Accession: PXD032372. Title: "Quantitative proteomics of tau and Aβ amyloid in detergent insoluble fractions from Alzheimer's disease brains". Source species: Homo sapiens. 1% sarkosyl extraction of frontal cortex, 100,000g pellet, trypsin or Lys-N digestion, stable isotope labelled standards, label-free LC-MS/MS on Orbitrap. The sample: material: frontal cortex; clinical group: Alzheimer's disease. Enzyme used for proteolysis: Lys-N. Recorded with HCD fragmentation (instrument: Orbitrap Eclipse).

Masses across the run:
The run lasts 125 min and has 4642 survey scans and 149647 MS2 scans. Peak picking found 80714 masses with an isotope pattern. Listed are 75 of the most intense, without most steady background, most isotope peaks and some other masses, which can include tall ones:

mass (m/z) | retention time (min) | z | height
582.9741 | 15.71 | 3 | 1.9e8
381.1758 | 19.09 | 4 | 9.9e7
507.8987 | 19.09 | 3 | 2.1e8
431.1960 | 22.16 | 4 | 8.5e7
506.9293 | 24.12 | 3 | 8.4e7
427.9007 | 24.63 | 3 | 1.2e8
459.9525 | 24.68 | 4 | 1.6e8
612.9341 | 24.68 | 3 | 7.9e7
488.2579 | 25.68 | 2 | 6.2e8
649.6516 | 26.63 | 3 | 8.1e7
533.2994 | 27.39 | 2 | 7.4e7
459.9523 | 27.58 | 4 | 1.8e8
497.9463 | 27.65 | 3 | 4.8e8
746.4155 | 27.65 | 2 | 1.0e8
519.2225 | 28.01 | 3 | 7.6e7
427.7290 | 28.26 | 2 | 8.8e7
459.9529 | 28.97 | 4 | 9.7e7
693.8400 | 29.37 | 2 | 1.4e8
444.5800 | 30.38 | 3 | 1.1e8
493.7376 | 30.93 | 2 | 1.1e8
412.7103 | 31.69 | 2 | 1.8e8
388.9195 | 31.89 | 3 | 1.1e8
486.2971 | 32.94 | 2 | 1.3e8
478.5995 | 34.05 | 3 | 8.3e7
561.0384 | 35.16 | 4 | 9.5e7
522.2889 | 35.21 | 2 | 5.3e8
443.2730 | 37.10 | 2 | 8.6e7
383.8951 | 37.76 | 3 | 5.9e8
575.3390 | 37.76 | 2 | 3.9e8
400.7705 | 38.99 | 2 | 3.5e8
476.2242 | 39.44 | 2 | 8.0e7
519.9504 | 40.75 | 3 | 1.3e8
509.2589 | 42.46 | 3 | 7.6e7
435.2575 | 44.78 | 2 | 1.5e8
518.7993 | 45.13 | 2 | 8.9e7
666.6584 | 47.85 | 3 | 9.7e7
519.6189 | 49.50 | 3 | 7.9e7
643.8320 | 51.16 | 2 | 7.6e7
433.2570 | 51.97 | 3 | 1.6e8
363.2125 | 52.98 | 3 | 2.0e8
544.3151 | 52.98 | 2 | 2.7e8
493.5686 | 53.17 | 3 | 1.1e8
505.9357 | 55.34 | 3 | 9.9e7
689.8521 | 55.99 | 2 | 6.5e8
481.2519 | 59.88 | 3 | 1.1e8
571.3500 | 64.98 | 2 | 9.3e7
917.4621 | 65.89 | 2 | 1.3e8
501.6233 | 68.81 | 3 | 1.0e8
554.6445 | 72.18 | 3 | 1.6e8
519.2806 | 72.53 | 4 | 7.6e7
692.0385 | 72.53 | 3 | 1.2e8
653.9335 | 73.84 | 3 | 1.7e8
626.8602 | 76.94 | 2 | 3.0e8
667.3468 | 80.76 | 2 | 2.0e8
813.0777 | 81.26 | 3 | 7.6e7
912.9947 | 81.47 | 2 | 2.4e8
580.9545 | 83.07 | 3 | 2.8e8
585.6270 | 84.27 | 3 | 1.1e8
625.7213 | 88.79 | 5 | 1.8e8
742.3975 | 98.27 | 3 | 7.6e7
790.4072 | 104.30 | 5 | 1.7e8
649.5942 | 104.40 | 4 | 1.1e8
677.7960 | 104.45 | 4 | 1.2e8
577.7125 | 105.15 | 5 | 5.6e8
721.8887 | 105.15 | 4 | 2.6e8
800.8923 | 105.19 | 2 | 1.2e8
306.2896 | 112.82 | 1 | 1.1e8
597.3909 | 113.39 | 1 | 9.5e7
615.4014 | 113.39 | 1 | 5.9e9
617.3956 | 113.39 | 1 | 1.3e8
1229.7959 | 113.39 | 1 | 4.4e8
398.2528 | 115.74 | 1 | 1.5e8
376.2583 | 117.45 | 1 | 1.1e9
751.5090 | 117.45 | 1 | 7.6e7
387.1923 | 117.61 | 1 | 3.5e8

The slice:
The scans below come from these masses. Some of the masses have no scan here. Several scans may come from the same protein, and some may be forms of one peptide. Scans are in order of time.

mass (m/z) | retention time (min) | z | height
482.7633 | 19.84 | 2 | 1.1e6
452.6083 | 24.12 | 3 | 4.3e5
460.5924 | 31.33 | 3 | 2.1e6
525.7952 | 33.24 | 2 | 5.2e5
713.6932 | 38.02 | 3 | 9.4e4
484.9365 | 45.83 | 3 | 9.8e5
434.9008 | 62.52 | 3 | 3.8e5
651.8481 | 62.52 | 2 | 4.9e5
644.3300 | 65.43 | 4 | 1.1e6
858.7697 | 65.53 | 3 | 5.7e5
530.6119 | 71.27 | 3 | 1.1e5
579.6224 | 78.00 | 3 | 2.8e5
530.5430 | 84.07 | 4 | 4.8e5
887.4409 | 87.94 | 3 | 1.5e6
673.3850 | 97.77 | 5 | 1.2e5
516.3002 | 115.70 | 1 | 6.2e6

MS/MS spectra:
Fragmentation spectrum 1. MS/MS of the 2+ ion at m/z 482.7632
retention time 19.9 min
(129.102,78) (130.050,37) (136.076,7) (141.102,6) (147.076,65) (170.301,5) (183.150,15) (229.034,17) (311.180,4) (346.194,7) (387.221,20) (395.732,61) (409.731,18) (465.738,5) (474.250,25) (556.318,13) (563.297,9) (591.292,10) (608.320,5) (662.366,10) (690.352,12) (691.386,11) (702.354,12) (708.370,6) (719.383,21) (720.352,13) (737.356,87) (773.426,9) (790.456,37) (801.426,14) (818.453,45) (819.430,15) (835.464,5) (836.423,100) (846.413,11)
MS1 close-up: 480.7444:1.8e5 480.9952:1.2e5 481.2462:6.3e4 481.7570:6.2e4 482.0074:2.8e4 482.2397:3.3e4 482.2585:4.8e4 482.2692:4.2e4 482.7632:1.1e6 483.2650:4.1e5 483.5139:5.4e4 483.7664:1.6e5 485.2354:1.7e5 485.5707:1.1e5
Assigned peaks:
m/z 130.050: y1-NH3
m/z 136.076: imm. Y
m/z 147.076: y1
m/z 409.731: b7(2+)
m/z 474.250: precursor-NH3(2+)
m/z 556.318: b5
m/z 691.386: a6
m/z 702.354: b6-NH3
m/z 719.383: b6
m/z 737.356: y6
m/z 790.456: a7
m/z 801.426: b7-NH3
m/z 818.453: b7
m/z 836.423: y7
Candidates, best first:
1) KVGRDYVQ: 95%
Protein: Myosin-10 (MYH10, P35580) (or a close relative)

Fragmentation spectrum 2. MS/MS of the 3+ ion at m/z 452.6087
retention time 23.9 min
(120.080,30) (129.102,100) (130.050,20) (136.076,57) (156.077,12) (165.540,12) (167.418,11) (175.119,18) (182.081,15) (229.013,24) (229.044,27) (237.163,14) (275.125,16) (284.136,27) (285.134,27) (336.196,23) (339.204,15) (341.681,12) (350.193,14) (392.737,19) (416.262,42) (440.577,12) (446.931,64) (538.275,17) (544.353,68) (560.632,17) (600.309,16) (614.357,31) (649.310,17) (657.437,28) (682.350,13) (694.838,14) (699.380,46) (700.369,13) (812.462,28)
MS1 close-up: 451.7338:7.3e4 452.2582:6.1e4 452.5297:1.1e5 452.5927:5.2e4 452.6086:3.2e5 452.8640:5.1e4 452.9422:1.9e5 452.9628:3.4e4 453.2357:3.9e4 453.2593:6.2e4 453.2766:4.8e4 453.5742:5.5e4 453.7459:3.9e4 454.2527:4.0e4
Assigned peaks:
m/z 175.119: y1
m/z 341.681: b6-NH3(2+)
m/z 350.193: b6(2+)
m/z 416.262: y3
m/z 446.931: precursor-NH3(3+)
m/z 544.353: y4
m/z 600.309: b5
m/z 614.357: y10(2+)
m/z 657.437: y5
m/z 682.350: b6-NH3
m/z 699.380: b6
m/z 812.462: b7
Candidates, best first:
1) KARDEVIKQLR: 99%
Protein: Myosin-10 (MYH10, P35580)

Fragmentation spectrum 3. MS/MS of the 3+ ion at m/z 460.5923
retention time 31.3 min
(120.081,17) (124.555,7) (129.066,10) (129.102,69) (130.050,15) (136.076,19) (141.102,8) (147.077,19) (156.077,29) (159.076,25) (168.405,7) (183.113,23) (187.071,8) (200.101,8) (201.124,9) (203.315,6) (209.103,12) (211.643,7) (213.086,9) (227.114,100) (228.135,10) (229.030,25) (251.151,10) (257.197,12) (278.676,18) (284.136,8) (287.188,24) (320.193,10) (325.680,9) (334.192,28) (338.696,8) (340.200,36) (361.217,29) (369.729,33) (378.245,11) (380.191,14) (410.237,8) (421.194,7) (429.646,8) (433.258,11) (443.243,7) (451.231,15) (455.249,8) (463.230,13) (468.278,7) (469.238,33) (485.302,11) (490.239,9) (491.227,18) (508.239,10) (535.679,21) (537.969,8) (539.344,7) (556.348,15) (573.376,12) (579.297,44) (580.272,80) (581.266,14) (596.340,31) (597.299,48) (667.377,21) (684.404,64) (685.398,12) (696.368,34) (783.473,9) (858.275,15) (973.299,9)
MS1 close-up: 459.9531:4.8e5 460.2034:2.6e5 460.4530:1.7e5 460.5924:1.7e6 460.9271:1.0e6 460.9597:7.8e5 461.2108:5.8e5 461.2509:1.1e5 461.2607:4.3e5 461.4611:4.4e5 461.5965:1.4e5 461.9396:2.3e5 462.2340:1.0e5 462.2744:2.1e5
Assigned peaks:
m/z 129.102: b2(2+)
m/z 159.076: int. DA-CO
m/z 187.071: int. DA
m/z 200.101: int. AQ
m/z 209.103: y2-H2O
m/z 227.114: y2
m/z 228.135: int. QV
m/z 251.151: int. LH
m/z 257.197: b2
m/z 278.676: b5(2+)
m/z 334.192: b6-NH3(2+)
m/z 340.200: y3
m/z 380.191: int. ELH
m/z 451.231: y4-H2O
m/z 468.278: b4-NH3
m/z 469.238: y4
m/z 485.302: b4
m/z 556.348: b5
m/z 580.272: y5-NH3
m/z 597.299: y5
m/z 667.377: b6-NH3
m/z 684.404: b6
m/z 696.368: y6
m/z 783.473: b7
Candidates, best first:
1) KKLDAQVQELHA: 99%
Protein: Myosin-10 (MYH10, P35580)

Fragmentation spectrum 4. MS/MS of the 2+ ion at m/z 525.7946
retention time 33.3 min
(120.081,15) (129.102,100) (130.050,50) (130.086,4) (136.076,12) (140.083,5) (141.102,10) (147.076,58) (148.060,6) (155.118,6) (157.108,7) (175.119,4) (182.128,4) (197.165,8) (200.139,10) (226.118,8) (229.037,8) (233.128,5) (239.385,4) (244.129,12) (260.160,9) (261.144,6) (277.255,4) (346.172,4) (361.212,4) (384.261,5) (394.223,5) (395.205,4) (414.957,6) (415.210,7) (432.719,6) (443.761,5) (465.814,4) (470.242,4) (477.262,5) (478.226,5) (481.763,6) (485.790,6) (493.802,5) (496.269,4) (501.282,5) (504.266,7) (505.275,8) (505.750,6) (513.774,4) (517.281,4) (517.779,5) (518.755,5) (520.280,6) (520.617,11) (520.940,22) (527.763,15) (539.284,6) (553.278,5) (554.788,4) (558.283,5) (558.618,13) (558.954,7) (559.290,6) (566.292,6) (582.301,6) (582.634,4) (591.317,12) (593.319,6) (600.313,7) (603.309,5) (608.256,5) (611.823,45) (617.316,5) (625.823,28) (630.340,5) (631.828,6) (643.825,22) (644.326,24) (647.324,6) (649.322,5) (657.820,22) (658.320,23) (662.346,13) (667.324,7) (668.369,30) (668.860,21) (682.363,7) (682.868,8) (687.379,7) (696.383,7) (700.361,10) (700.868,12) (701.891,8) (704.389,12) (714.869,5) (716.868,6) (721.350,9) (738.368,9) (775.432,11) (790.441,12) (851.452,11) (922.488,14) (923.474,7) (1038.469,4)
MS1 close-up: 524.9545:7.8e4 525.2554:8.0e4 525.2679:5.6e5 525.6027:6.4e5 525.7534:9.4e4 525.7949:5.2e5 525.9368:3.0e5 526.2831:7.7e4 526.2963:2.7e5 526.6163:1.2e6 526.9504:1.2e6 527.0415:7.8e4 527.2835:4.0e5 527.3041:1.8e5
Assigned peaks:
m/z 130.050: y1-H2O
m/z 136.076: imm. Y
m/z 148.060: y1
m/z 182.128: b2-H2O
m/z 200.139: b2
m/z 261.144: y2
m/z 384.261: b4
m/z 504.266: y4
m/z 517.281: precursor-NH3(2+)
m/z 517.779: precursor-NH3(2+) iso1
m/z 649.322: y5-H2O
m/z 662.346: b6
m/z 667.324: y5
m/z 738.368: y6
m/z 790.441: b7
m/z 851.452: y7
m/z 922.488: y8
Candidates, best first:
1) KALAYDKLE: 99%
Protein: Myosin-10 (MYH10, P35580)

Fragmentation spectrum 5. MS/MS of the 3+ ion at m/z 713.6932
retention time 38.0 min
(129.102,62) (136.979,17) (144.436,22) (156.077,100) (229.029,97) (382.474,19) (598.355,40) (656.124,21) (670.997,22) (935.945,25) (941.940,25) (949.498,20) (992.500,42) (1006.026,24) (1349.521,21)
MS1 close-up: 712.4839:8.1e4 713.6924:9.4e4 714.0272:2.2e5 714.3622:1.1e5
Assigned peaks:
m/z 129.102: b2(2+)
m/z 156.077: y1
m/z 670.997: y18(3+)
m/z 941.940: y17(2+)
m/z 992.500: b18(2+)
Candidates, best first:
1) KKEEELQGALARGDDETLH: 60%
2) other: 40%
Protein: Myosin-10 (MYH10, P35580), if the peptide is right

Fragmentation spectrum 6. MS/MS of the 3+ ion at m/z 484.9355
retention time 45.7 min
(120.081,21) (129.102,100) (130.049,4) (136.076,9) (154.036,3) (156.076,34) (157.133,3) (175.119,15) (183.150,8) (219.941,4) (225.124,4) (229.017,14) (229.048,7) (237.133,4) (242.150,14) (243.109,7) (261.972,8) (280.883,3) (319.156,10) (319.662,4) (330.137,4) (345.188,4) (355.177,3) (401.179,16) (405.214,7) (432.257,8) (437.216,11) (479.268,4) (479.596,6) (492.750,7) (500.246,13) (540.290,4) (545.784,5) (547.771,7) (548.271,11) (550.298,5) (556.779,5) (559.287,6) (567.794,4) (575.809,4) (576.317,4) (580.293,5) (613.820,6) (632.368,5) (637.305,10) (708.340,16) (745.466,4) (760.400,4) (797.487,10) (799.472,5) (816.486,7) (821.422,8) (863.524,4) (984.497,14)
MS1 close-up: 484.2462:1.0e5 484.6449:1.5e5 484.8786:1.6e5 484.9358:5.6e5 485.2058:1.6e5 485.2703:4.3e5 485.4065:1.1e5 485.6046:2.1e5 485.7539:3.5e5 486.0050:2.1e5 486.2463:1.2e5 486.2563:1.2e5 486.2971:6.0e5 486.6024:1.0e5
Assigned peaks:
m/z 136.076: imm. Y
m/z 156.076: y1
m/z 243.109: y2
m/z 319.156: y6(2+)
m/z 330.137: y3
m/z 401.179: y4
m/z 405.214: int. IQY
m/z 479.268: precursor-NH3(3+)
m/z 492.750: y9(2+)
m/z 500.246: y5
m/z 547.771: y10-H2O(2+)
m/z 548.271: y10-NH3(2+)
m/z 556.779: y10(2+)
m/z 632.368: b5
m/z 637.305: y6
m/z 708.340: y7
m/z 745.466: b6
m/z 799.472: b7-NH3
m/z 816.486: b7
m/z 821.422: y8
m/z 984.497: y9
Candidates, best first:
1) KVIQYLAHVASSH: 99%
Protein: Myosin-10 (MYH10, P35580)

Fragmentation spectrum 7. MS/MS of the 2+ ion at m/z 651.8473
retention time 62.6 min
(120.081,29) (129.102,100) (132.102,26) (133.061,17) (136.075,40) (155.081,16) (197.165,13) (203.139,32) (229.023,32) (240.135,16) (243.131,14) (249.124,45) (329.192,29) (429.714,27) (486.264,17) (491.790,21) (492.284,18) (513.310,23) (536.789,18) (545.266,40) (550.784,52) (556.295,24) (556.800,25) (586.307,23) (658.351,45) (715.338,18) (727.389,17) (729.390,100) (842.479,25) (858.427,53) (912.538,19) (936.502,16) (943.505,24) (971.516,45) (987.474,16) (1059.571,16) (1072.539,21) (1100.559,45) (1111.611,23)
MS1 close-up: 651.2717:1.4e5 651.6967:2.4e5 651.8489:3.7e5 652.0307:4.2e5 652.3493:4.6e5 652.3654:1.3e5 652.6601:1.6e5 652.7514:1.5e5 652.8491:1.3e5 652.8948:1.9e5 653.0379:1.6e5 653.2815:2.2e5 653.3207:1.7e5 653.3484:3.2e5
Assigned peaks:
m/z 132.102: y1
m/z 203.139: y2
m/z 429.714: b7(2+)
m/z 486.264: b8(2+)
m/z 513.310: b4
m/z 550.784: b9(2+)
m/z 556.295: y5-H2O
m/z 586.307: b10(2+)
m/z 729.390: b6
m/z 858.427: b7
m/z 971.516: b8
m/z 1100.559: b9
Candidates, best first:
1) KRDLSEELEAL: 99%
Protein: Myosin-10 (MYH10, P35580)
Looks chimeric with: KRVELLQDELALSEPRG, charge 3, m/z 651.70; its peaks: y3 329.192, y5 545.266, y6 658.351, y8 842.479, b9 1111.611

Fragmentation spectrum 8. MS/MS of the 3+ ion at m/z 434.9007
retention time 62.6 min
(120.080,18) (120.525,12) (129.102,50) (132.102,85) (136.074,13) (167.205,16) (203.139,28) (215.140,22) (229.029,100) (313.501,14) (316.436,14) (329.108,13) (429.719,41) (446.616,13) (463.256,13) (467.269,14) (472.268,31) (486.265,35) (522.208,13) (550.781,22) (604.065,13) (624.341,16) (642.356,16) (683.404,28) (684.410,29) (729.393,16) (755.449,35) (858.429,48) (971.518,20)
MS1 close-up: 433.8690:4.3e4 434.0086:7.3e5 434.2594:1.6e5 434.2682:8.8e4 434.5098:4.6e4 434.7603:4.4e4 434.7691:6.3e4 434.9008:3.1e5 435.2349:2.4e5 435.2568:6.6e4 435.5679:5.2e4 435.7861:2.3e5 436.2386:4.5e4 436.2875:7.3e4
Same neutral mass as scan 7, in a different charge state and at about the same time. The peaks in common include scan 7's b6, b7, b7(2+), b8, b8(2+), b9(2+), y1 and y2.
Assigned peaks:
m/z 132.102: y1
m/z 203.139: y2
m/z 429.719: b7(2+)
m/z 486.265: b8(2+)
m/z 550.781: b9(2+)
m/z 729.393: b6
m/z 858.429: b7
m/z 971.518: b8
Candidates, best first:
1) KRDLSEELEAL: 99%
Protein: Myosin-10 (MYH10, P35580)

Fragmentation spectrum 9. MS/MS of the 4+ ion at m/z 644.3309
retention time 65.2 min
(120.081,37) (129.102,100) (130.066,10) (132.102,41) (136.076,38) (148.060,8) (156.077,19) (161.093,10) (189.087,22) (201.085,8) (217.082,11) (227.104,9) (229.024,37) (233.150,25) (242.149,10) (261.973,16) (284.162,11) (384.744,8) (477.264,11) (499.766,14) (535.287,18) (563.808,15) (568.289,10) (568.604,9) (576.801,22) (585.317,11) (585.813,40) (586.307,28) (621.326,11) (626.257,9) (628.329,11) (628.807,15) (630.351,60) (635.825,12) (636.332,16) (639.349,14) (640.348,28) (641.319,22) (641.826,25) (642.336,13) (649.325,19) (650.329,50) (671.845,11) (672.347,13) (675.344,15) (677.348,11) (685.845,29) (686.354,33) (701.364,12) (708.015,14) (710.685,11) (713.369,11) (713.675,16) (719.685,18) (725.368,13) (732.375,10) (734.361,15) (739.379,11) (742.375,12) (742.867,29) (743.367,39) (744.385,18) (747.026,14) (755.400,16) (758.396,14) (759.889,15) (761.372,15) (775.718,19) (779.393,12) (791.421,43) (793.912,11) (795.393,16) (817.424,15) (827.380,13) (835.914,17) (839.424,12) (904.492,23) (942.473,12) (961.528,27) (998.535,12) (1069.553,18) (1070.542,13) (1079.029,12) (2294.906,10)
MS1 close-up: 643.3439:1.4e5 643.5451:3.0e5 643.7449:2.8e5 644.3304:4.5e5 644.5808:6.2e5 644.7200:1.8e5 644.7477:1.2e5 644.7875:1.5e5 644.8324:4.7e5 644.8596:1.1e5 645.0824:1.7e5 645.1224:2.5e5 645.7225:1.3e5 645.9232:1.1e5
Assigned peaks:
m/z 132.102: y1
m/z 233.150: y2
m/z 384.744: b6(2+)
m/z 499.766: b8(2+)
m/z 535.287: b9(2+)
m/z 576.801: b10-H2O(2+)
m/z 585.813: b10(2+)
m/z 641.319: b11-H2O(2+)
m/z 641.826: b11-NH3(2+)
m/z 650.329: b11(2+)
m/z 677.348: b12-NH3(2+)
m/z 685.845: b12(2+)
m/z 734.361: b13-NH3(2+)
m/z 742.867: b13(2+)
m/z 743.367: b13(2+) iso1
m/z 744.385: y14-H2O(2+)
m/z 791.421: y7
m/z 827.380: b15-NH3(2+)
m/z 835.914: b15(2+)
m/z 904.492: y8
m/z 961.528: y9
m/z 998.535: b8
m/z 1069.553: b9
Candidates, best first:
1) KLQRELDDATEANEGLSREVSTL: 99%
Protein: Myosin-10 (MYH10, P35580)

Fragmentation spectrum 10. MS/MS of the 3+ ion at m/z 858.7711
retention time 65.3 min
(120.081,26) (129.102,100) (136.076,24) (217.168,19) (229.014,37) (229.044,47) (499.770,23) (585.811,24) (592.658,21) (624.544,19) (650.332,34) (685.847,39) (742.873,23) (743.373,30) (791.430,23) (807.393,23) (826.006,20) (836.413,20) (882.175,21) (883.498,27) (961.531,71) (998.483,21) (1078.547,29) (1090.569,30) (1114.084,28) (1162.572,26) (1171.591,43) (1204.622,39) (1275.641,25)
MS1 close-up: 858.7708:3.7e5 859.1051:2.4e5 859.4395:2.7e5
The same neutral mass as scan 9, at another charge and at about the same time. The peaks in common include scan 9's b8(2+), b10(2+), b11(2+), b12(2+), b13(2+), y7 and y9.
Assigned peaks:
m/z 499.770: b8(2+)
m/z 585.811: b10(2+)
m/z 650.332: b11(2+)
m/z 685.847: b12(2+)
m/z 742.873: b13(2+)
m/z 743.373: b13(2+) iso1
m/z 791.430: y7
m/z 807.393: b14(2+)
m/z 883.498: b7
m/z 961.531: y9
m/z 1078.547: b19(2+)
m/z 1090.569: y10
m/z 1162.572: b21-H2O(2+)
m/z 1171.591: b21(2+)
m/z 1204.622: y11
m/z 1275.641: y12
Candidates, best first:
1) KLQRELDDATEANEGLSREVSTL: 90%
Protein: Myosin-10 (MYH10, P35580)

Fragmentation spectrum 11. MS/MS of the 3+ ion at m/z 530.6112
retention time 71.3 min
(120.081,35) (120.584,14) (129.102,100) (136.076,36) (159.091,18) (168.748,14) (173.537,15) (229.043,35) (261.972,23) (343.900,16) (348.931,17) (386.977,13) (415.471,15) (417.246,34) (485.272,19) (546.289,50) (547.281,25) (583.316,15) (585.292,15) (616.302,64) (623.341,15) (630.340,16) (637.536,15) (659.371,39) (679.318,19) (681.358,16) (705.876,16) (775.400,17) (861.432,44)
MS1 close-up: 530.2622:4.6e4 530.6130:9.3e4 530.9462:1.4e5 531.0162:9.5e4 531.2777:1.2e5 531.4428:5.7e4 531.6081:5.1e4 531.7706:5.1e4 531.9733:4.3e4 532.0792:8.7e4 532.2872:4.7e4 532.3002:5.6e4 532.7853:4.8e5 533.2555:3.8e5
Assigned peaks:
m/z 120.081: b2-H2O(2+)
m/z 120.584: b2-H2O(2+) iso1
m/z 417.246: y3
m/z 485.272: b4
m/z 546.289: y4
m/z 659.371: y5
m/z 861.432: y7
Candidates, best first:
1) KQEVMISDLEERL: 99%
Protein: Myosin-10 (MYH10, P35580)

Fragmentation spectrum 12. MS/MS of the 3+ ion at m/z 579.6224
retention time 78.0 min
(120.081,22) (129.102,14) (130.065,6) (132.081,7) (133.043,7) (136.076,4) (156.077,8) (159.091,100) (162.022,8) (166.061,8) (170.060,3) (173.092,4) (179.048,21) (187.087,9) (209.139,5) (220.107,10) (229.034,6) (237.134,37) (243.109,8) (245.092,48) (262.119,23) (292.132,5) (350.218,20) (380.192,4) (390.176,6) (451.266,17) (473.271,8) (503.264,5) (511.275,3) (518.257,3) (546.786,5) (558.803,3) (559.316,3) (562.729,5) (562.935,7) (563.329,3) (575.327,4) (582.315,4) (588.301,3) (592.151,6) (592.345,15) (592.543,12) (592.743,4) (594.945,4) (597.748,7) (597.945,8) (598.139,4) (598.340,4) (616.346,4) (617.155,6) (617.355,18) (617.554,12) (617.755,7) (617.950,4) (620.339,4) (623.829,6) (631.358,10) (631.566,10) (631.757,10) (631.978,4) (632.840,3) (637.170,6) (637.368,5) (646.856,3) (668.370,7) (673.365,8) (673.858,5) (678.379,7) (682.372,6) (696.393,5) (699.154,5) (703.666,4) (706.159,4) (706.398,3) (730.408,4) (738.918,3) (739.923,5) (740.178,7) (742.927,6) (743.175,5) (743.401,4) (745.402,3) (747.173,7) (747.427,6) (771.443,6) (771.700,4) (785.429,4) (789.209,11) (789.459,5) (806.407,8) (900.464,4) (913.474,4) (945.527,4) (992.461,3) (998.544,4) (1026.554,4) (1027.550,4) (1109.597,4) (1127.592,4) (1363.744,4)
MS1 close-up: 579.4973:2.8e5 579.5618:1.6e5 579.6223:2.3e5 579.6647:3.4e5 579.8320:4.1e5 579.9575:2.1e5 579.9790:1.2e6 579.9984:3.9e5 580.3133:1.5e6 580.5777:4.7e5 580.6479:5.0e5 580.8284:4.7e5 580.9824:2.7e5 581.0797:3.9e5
Assigned peaks:
m/z 120.081: imm. F
m/z 156.077: y1
m/z 243.109: y2
m/z 390.176: y3
m/z 473.271: b5
m/z 503.264: y4
m/z 592.345: a6
m/z 598.340: y5-H2O
m/z 616.346: y5
m/z 620.339: b6
m/z 745.402: y6
m/z 992.461: b9
Candidates, best first:
1) KSTGVFQDEELLFSH: 90%
Protein: WASH complex subunit 2A (WASHC2A, Q641Q2) (or a close relative)

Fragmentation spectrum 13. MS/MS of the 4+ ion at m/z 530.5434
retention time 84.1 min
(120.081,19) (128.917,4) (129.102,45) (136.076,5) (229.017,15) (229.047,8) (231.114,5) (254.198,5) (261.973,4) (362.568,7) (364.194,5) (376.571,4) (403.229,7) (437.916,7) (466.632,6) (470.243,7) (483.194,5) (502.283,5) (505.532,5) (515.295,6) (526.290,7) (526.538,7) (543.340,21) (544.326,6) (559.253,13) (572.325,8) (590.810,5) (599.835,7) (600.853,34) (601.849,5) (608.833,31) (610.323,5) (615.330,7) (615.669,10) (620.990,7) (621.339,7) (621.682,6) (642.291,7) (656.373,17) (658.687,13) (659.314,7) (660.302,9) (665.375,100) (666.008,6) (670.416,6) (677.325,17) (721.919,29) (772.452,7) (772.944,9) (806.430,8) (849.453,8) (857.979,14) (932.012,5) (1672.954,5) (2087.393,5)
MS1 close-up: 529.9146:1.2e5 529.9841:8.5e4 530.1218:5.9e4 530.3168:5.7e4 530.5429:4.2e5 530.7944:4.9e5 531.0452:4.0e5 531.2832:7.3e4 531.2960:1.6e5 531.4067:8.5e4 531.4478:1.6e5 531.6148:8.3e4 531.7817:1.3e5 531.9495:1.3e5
Assigned peaks:
m/z 120.081: imm. F
m/z 362.568: y9(3+)
m/z 515.295: y13(3+)
m/z 526.290: precursor-NH3(4+)
m/z 526.538: precursor-NH3(4+) iso1
m/z 543.340: y9(2+)
m/z 559.253: b5-NH3
m/z 572.325: y15(3+)
m/z 600.853: y10(2+)
m/z 621.339: y16(3+)
m/z 656.373: y11-H2O(2+)
m/z 659.314: b6-H2O
m/z 660.302: b6-NH3
m/z 665.375: y11(2+)
m/z 677.325: b6
m/z 721.919: y12(2+)
m/z 772.452: y13(2+)
m/z 849.453: y15-NH3(2+)
m/z 857.979: y15(2+)
Candidates, best first:
1) KEFGNTLEDKARELISRI: 90%
Protein: Apolipoprotein C-I (APOC1, P02654)

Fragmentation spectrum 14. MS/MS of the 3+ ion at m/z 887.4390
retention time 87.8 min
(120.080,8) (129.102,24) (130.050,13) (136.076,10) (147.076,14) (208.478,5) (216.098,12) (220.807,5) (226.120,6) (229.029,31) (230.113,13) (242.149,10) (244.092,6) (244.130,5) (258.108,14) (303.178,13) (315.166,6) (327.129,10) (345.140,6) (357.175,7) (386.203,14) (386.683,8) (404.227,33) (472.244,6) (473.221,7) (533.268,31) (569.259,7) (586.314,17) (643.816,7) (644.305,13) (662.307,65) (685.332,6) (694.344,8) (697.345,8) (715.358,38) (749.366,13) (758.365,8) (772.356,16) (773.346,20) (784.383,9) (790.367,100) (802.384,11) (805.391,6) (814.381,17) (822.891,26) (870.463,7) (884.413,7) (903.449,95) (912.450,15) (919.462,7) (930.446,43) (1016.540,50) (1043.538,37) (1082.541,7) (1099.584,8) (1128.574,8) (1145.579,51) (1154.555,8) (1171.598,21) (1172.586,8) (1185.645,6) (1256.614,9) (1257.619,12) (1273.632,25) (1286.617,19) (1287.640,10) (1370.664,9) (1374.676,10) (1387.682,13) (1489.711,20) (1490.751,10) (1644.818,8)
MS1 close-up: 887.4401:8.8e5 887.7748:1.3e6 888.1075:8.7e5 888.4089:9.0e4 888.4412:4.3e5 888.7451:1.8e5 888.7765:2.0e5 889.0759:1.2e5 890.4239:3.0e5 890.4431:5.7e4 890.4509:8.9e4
Assigned peaks:
m/z 130.050: y1-NH3
m/z 147.076: y1
m/z 216.098: int. SQ
m/z 226.120: b2-H2O
m/z 230.113: int. TQ
m/z 242.149: int. QL
m/z 244.092: int. QD
m/z 244.130: b2
m/z 258.108: int. QE
m/z 303.178: y2
m/z 315.166: b3
m/z 327.129: int. ESQ-H2O
m/z 345.140: int. ESQ
m/z 357.175: int. LQD
m/z 386.203: b4
m/z 386.683: y6-H2O(2+)
m/z 404.227: y3
m/z 472.244: int. TQEL
m/z 533.268: y4
m/z 586.314: b6
m/z 643.816: b12(2+)
m/z 644.305: y5-H2O
m/z 662.307: y5
m/z 685.332: b13-H2O(2+)
m/z 694.344: b13(2+)
m/z 697.345: b7-H2O
m/z 715.358: b7
m/z 749.366: b14-H2O(2+)
m/z 758.365: b14(2+)
m/z 772.356: y6-H2O
m/z 773.346: y6-NH3
m/z 784.383: b8-H2O
m/z 790.367: y6
m/z 802.384: b8
m/z 814.381: b15-NH3(2+)
m/z 822.891: b15(2+)
m/z 903.449: y7
m/z 912.450: b9-H2O
m/z 930.446: b9
m/z 1016.540: y8
m/z 1043.538: b10
m/z 1128.574: y9-NH3
m/z 1145.579: y9
m/z 1154.555: b11-NH3
m/z 1171.598: b11
m/z 1256.614: y10-NH3
m/z 1257.619: b22(2+)
m/z 1273.632: y10
m/z 1286.617: b12
m/z 1370.664: b13-NH3
m/z 1374.676: y11
m/z 1387.682: b13
m/z 1489.711: y12
Candidates, best first:
1) KDAASLESQLQDTQELLQEETRQ: 99%
Protein: Myosin-10 (MYH10, P35580)

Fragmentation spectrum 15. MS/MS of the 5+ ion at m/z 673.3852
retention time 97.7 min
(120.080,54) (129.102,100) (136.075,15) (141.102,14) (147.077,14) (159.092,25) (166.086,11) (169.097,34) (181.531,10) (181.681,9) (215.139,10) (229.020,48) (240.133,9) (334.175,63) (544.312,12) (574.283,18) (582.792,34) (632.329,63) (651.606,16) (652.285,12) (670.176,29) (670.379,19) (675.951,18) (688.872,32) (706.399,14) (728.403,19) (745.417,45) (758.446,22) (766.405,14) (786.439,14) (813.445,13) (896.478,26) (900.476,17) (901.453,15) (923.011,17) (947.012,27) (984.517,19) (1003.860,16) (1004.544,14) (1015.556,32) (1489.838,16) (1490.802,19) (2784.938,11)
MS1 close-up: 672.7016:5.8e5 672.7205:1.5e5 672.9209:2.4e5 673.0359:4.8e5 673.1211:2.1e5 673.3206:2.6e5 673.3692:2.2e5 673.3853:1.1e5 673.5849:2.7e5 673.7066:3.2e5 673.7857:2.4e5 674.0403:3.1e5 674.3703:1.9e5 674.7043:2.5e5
Assigned peaks:
m/z 120.080: imm. F
m/z 136.075: imm. Y
m/z 159.092: imm. W
m/z 334.175: y3-H2O
m/z 632.329: b11(2+)
m/z 688.872: b12(2+)
m/z 728.403: y6
m/z 745.417: b13(2+)
m/z 758.446: y13(2+)
m/z 1015.556: b18(2+)
m/z 1489.838: b13
Candidates, best first:
1) KLKDWHPPGGFILGLWALIIMVFFKTYGI isolated at M+2: 60%
2) other: 40%
Protein: GPI-anchor transamidase (PIGK, Q92643), if the peptide is right

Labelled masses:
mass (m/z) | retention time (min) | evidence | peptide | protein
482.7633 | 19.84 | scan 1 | KVGRDYVQ | MYH10 (or a close relative)
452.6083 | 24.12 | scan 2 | KARDEVIKQLR | MYH10
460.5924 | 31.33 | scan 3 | KKLDAQVQELHA | MYH10
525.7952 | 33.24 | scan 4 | KALAYDKLE | MYH10
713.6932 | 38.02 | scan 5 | KKEEELQGALARGDDETLH (uncertain) | MYH10, if the peptide is right
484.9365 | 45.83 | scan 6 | KVIQYLAHVASSH | MYH10
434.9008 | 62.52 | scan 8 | KRDLSEELEAL | MYH10
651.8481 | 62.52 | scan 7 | KRDLSEELEAL | MYH10
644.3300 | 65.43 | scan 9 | KLQRELDDATEANEGLSREVSTL | MYH10
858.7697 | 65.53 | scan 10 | KLQRELDDATEANEGLSREVSTL | MYH10
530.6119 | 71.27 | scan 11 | KQEVMISDLEERL | MYH10
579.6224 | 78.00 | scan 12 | KSTGVFQDEELLFSH | WASHC2A (or a close relative)
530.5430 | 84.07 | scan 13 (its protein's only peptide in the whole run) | KEFGNTLEDKARELISRI | APOC1 (rests on one peptide)
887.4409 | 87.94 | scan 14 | KDAASLESQLQDTQELLQEETRQ | MYH10
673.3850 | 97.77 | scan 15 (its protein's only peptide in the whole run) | KLKDWHPPGGFILGLWALIIMVFFKTYGI isolated at M+2 (uncertain) | PIGK, if the peptide is right (rests on one peptide)
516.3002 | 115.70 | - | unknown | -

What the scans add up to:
- Scans 1, 2, 3, 4, 6, 7, 8, 9, 10, 11 and 14: 9 peptides of Myosin-10 (MYH10, P35580). These scans cover residues 190-202, 402-409, 1031-1043, 1141-1151, 1255-1266, 1308-1330, 1411-1419, 1638-1648 and 1902-1924 of its 1976 residues. 1 of the peptides could also come from a close relative. Scan 5 may belong here too.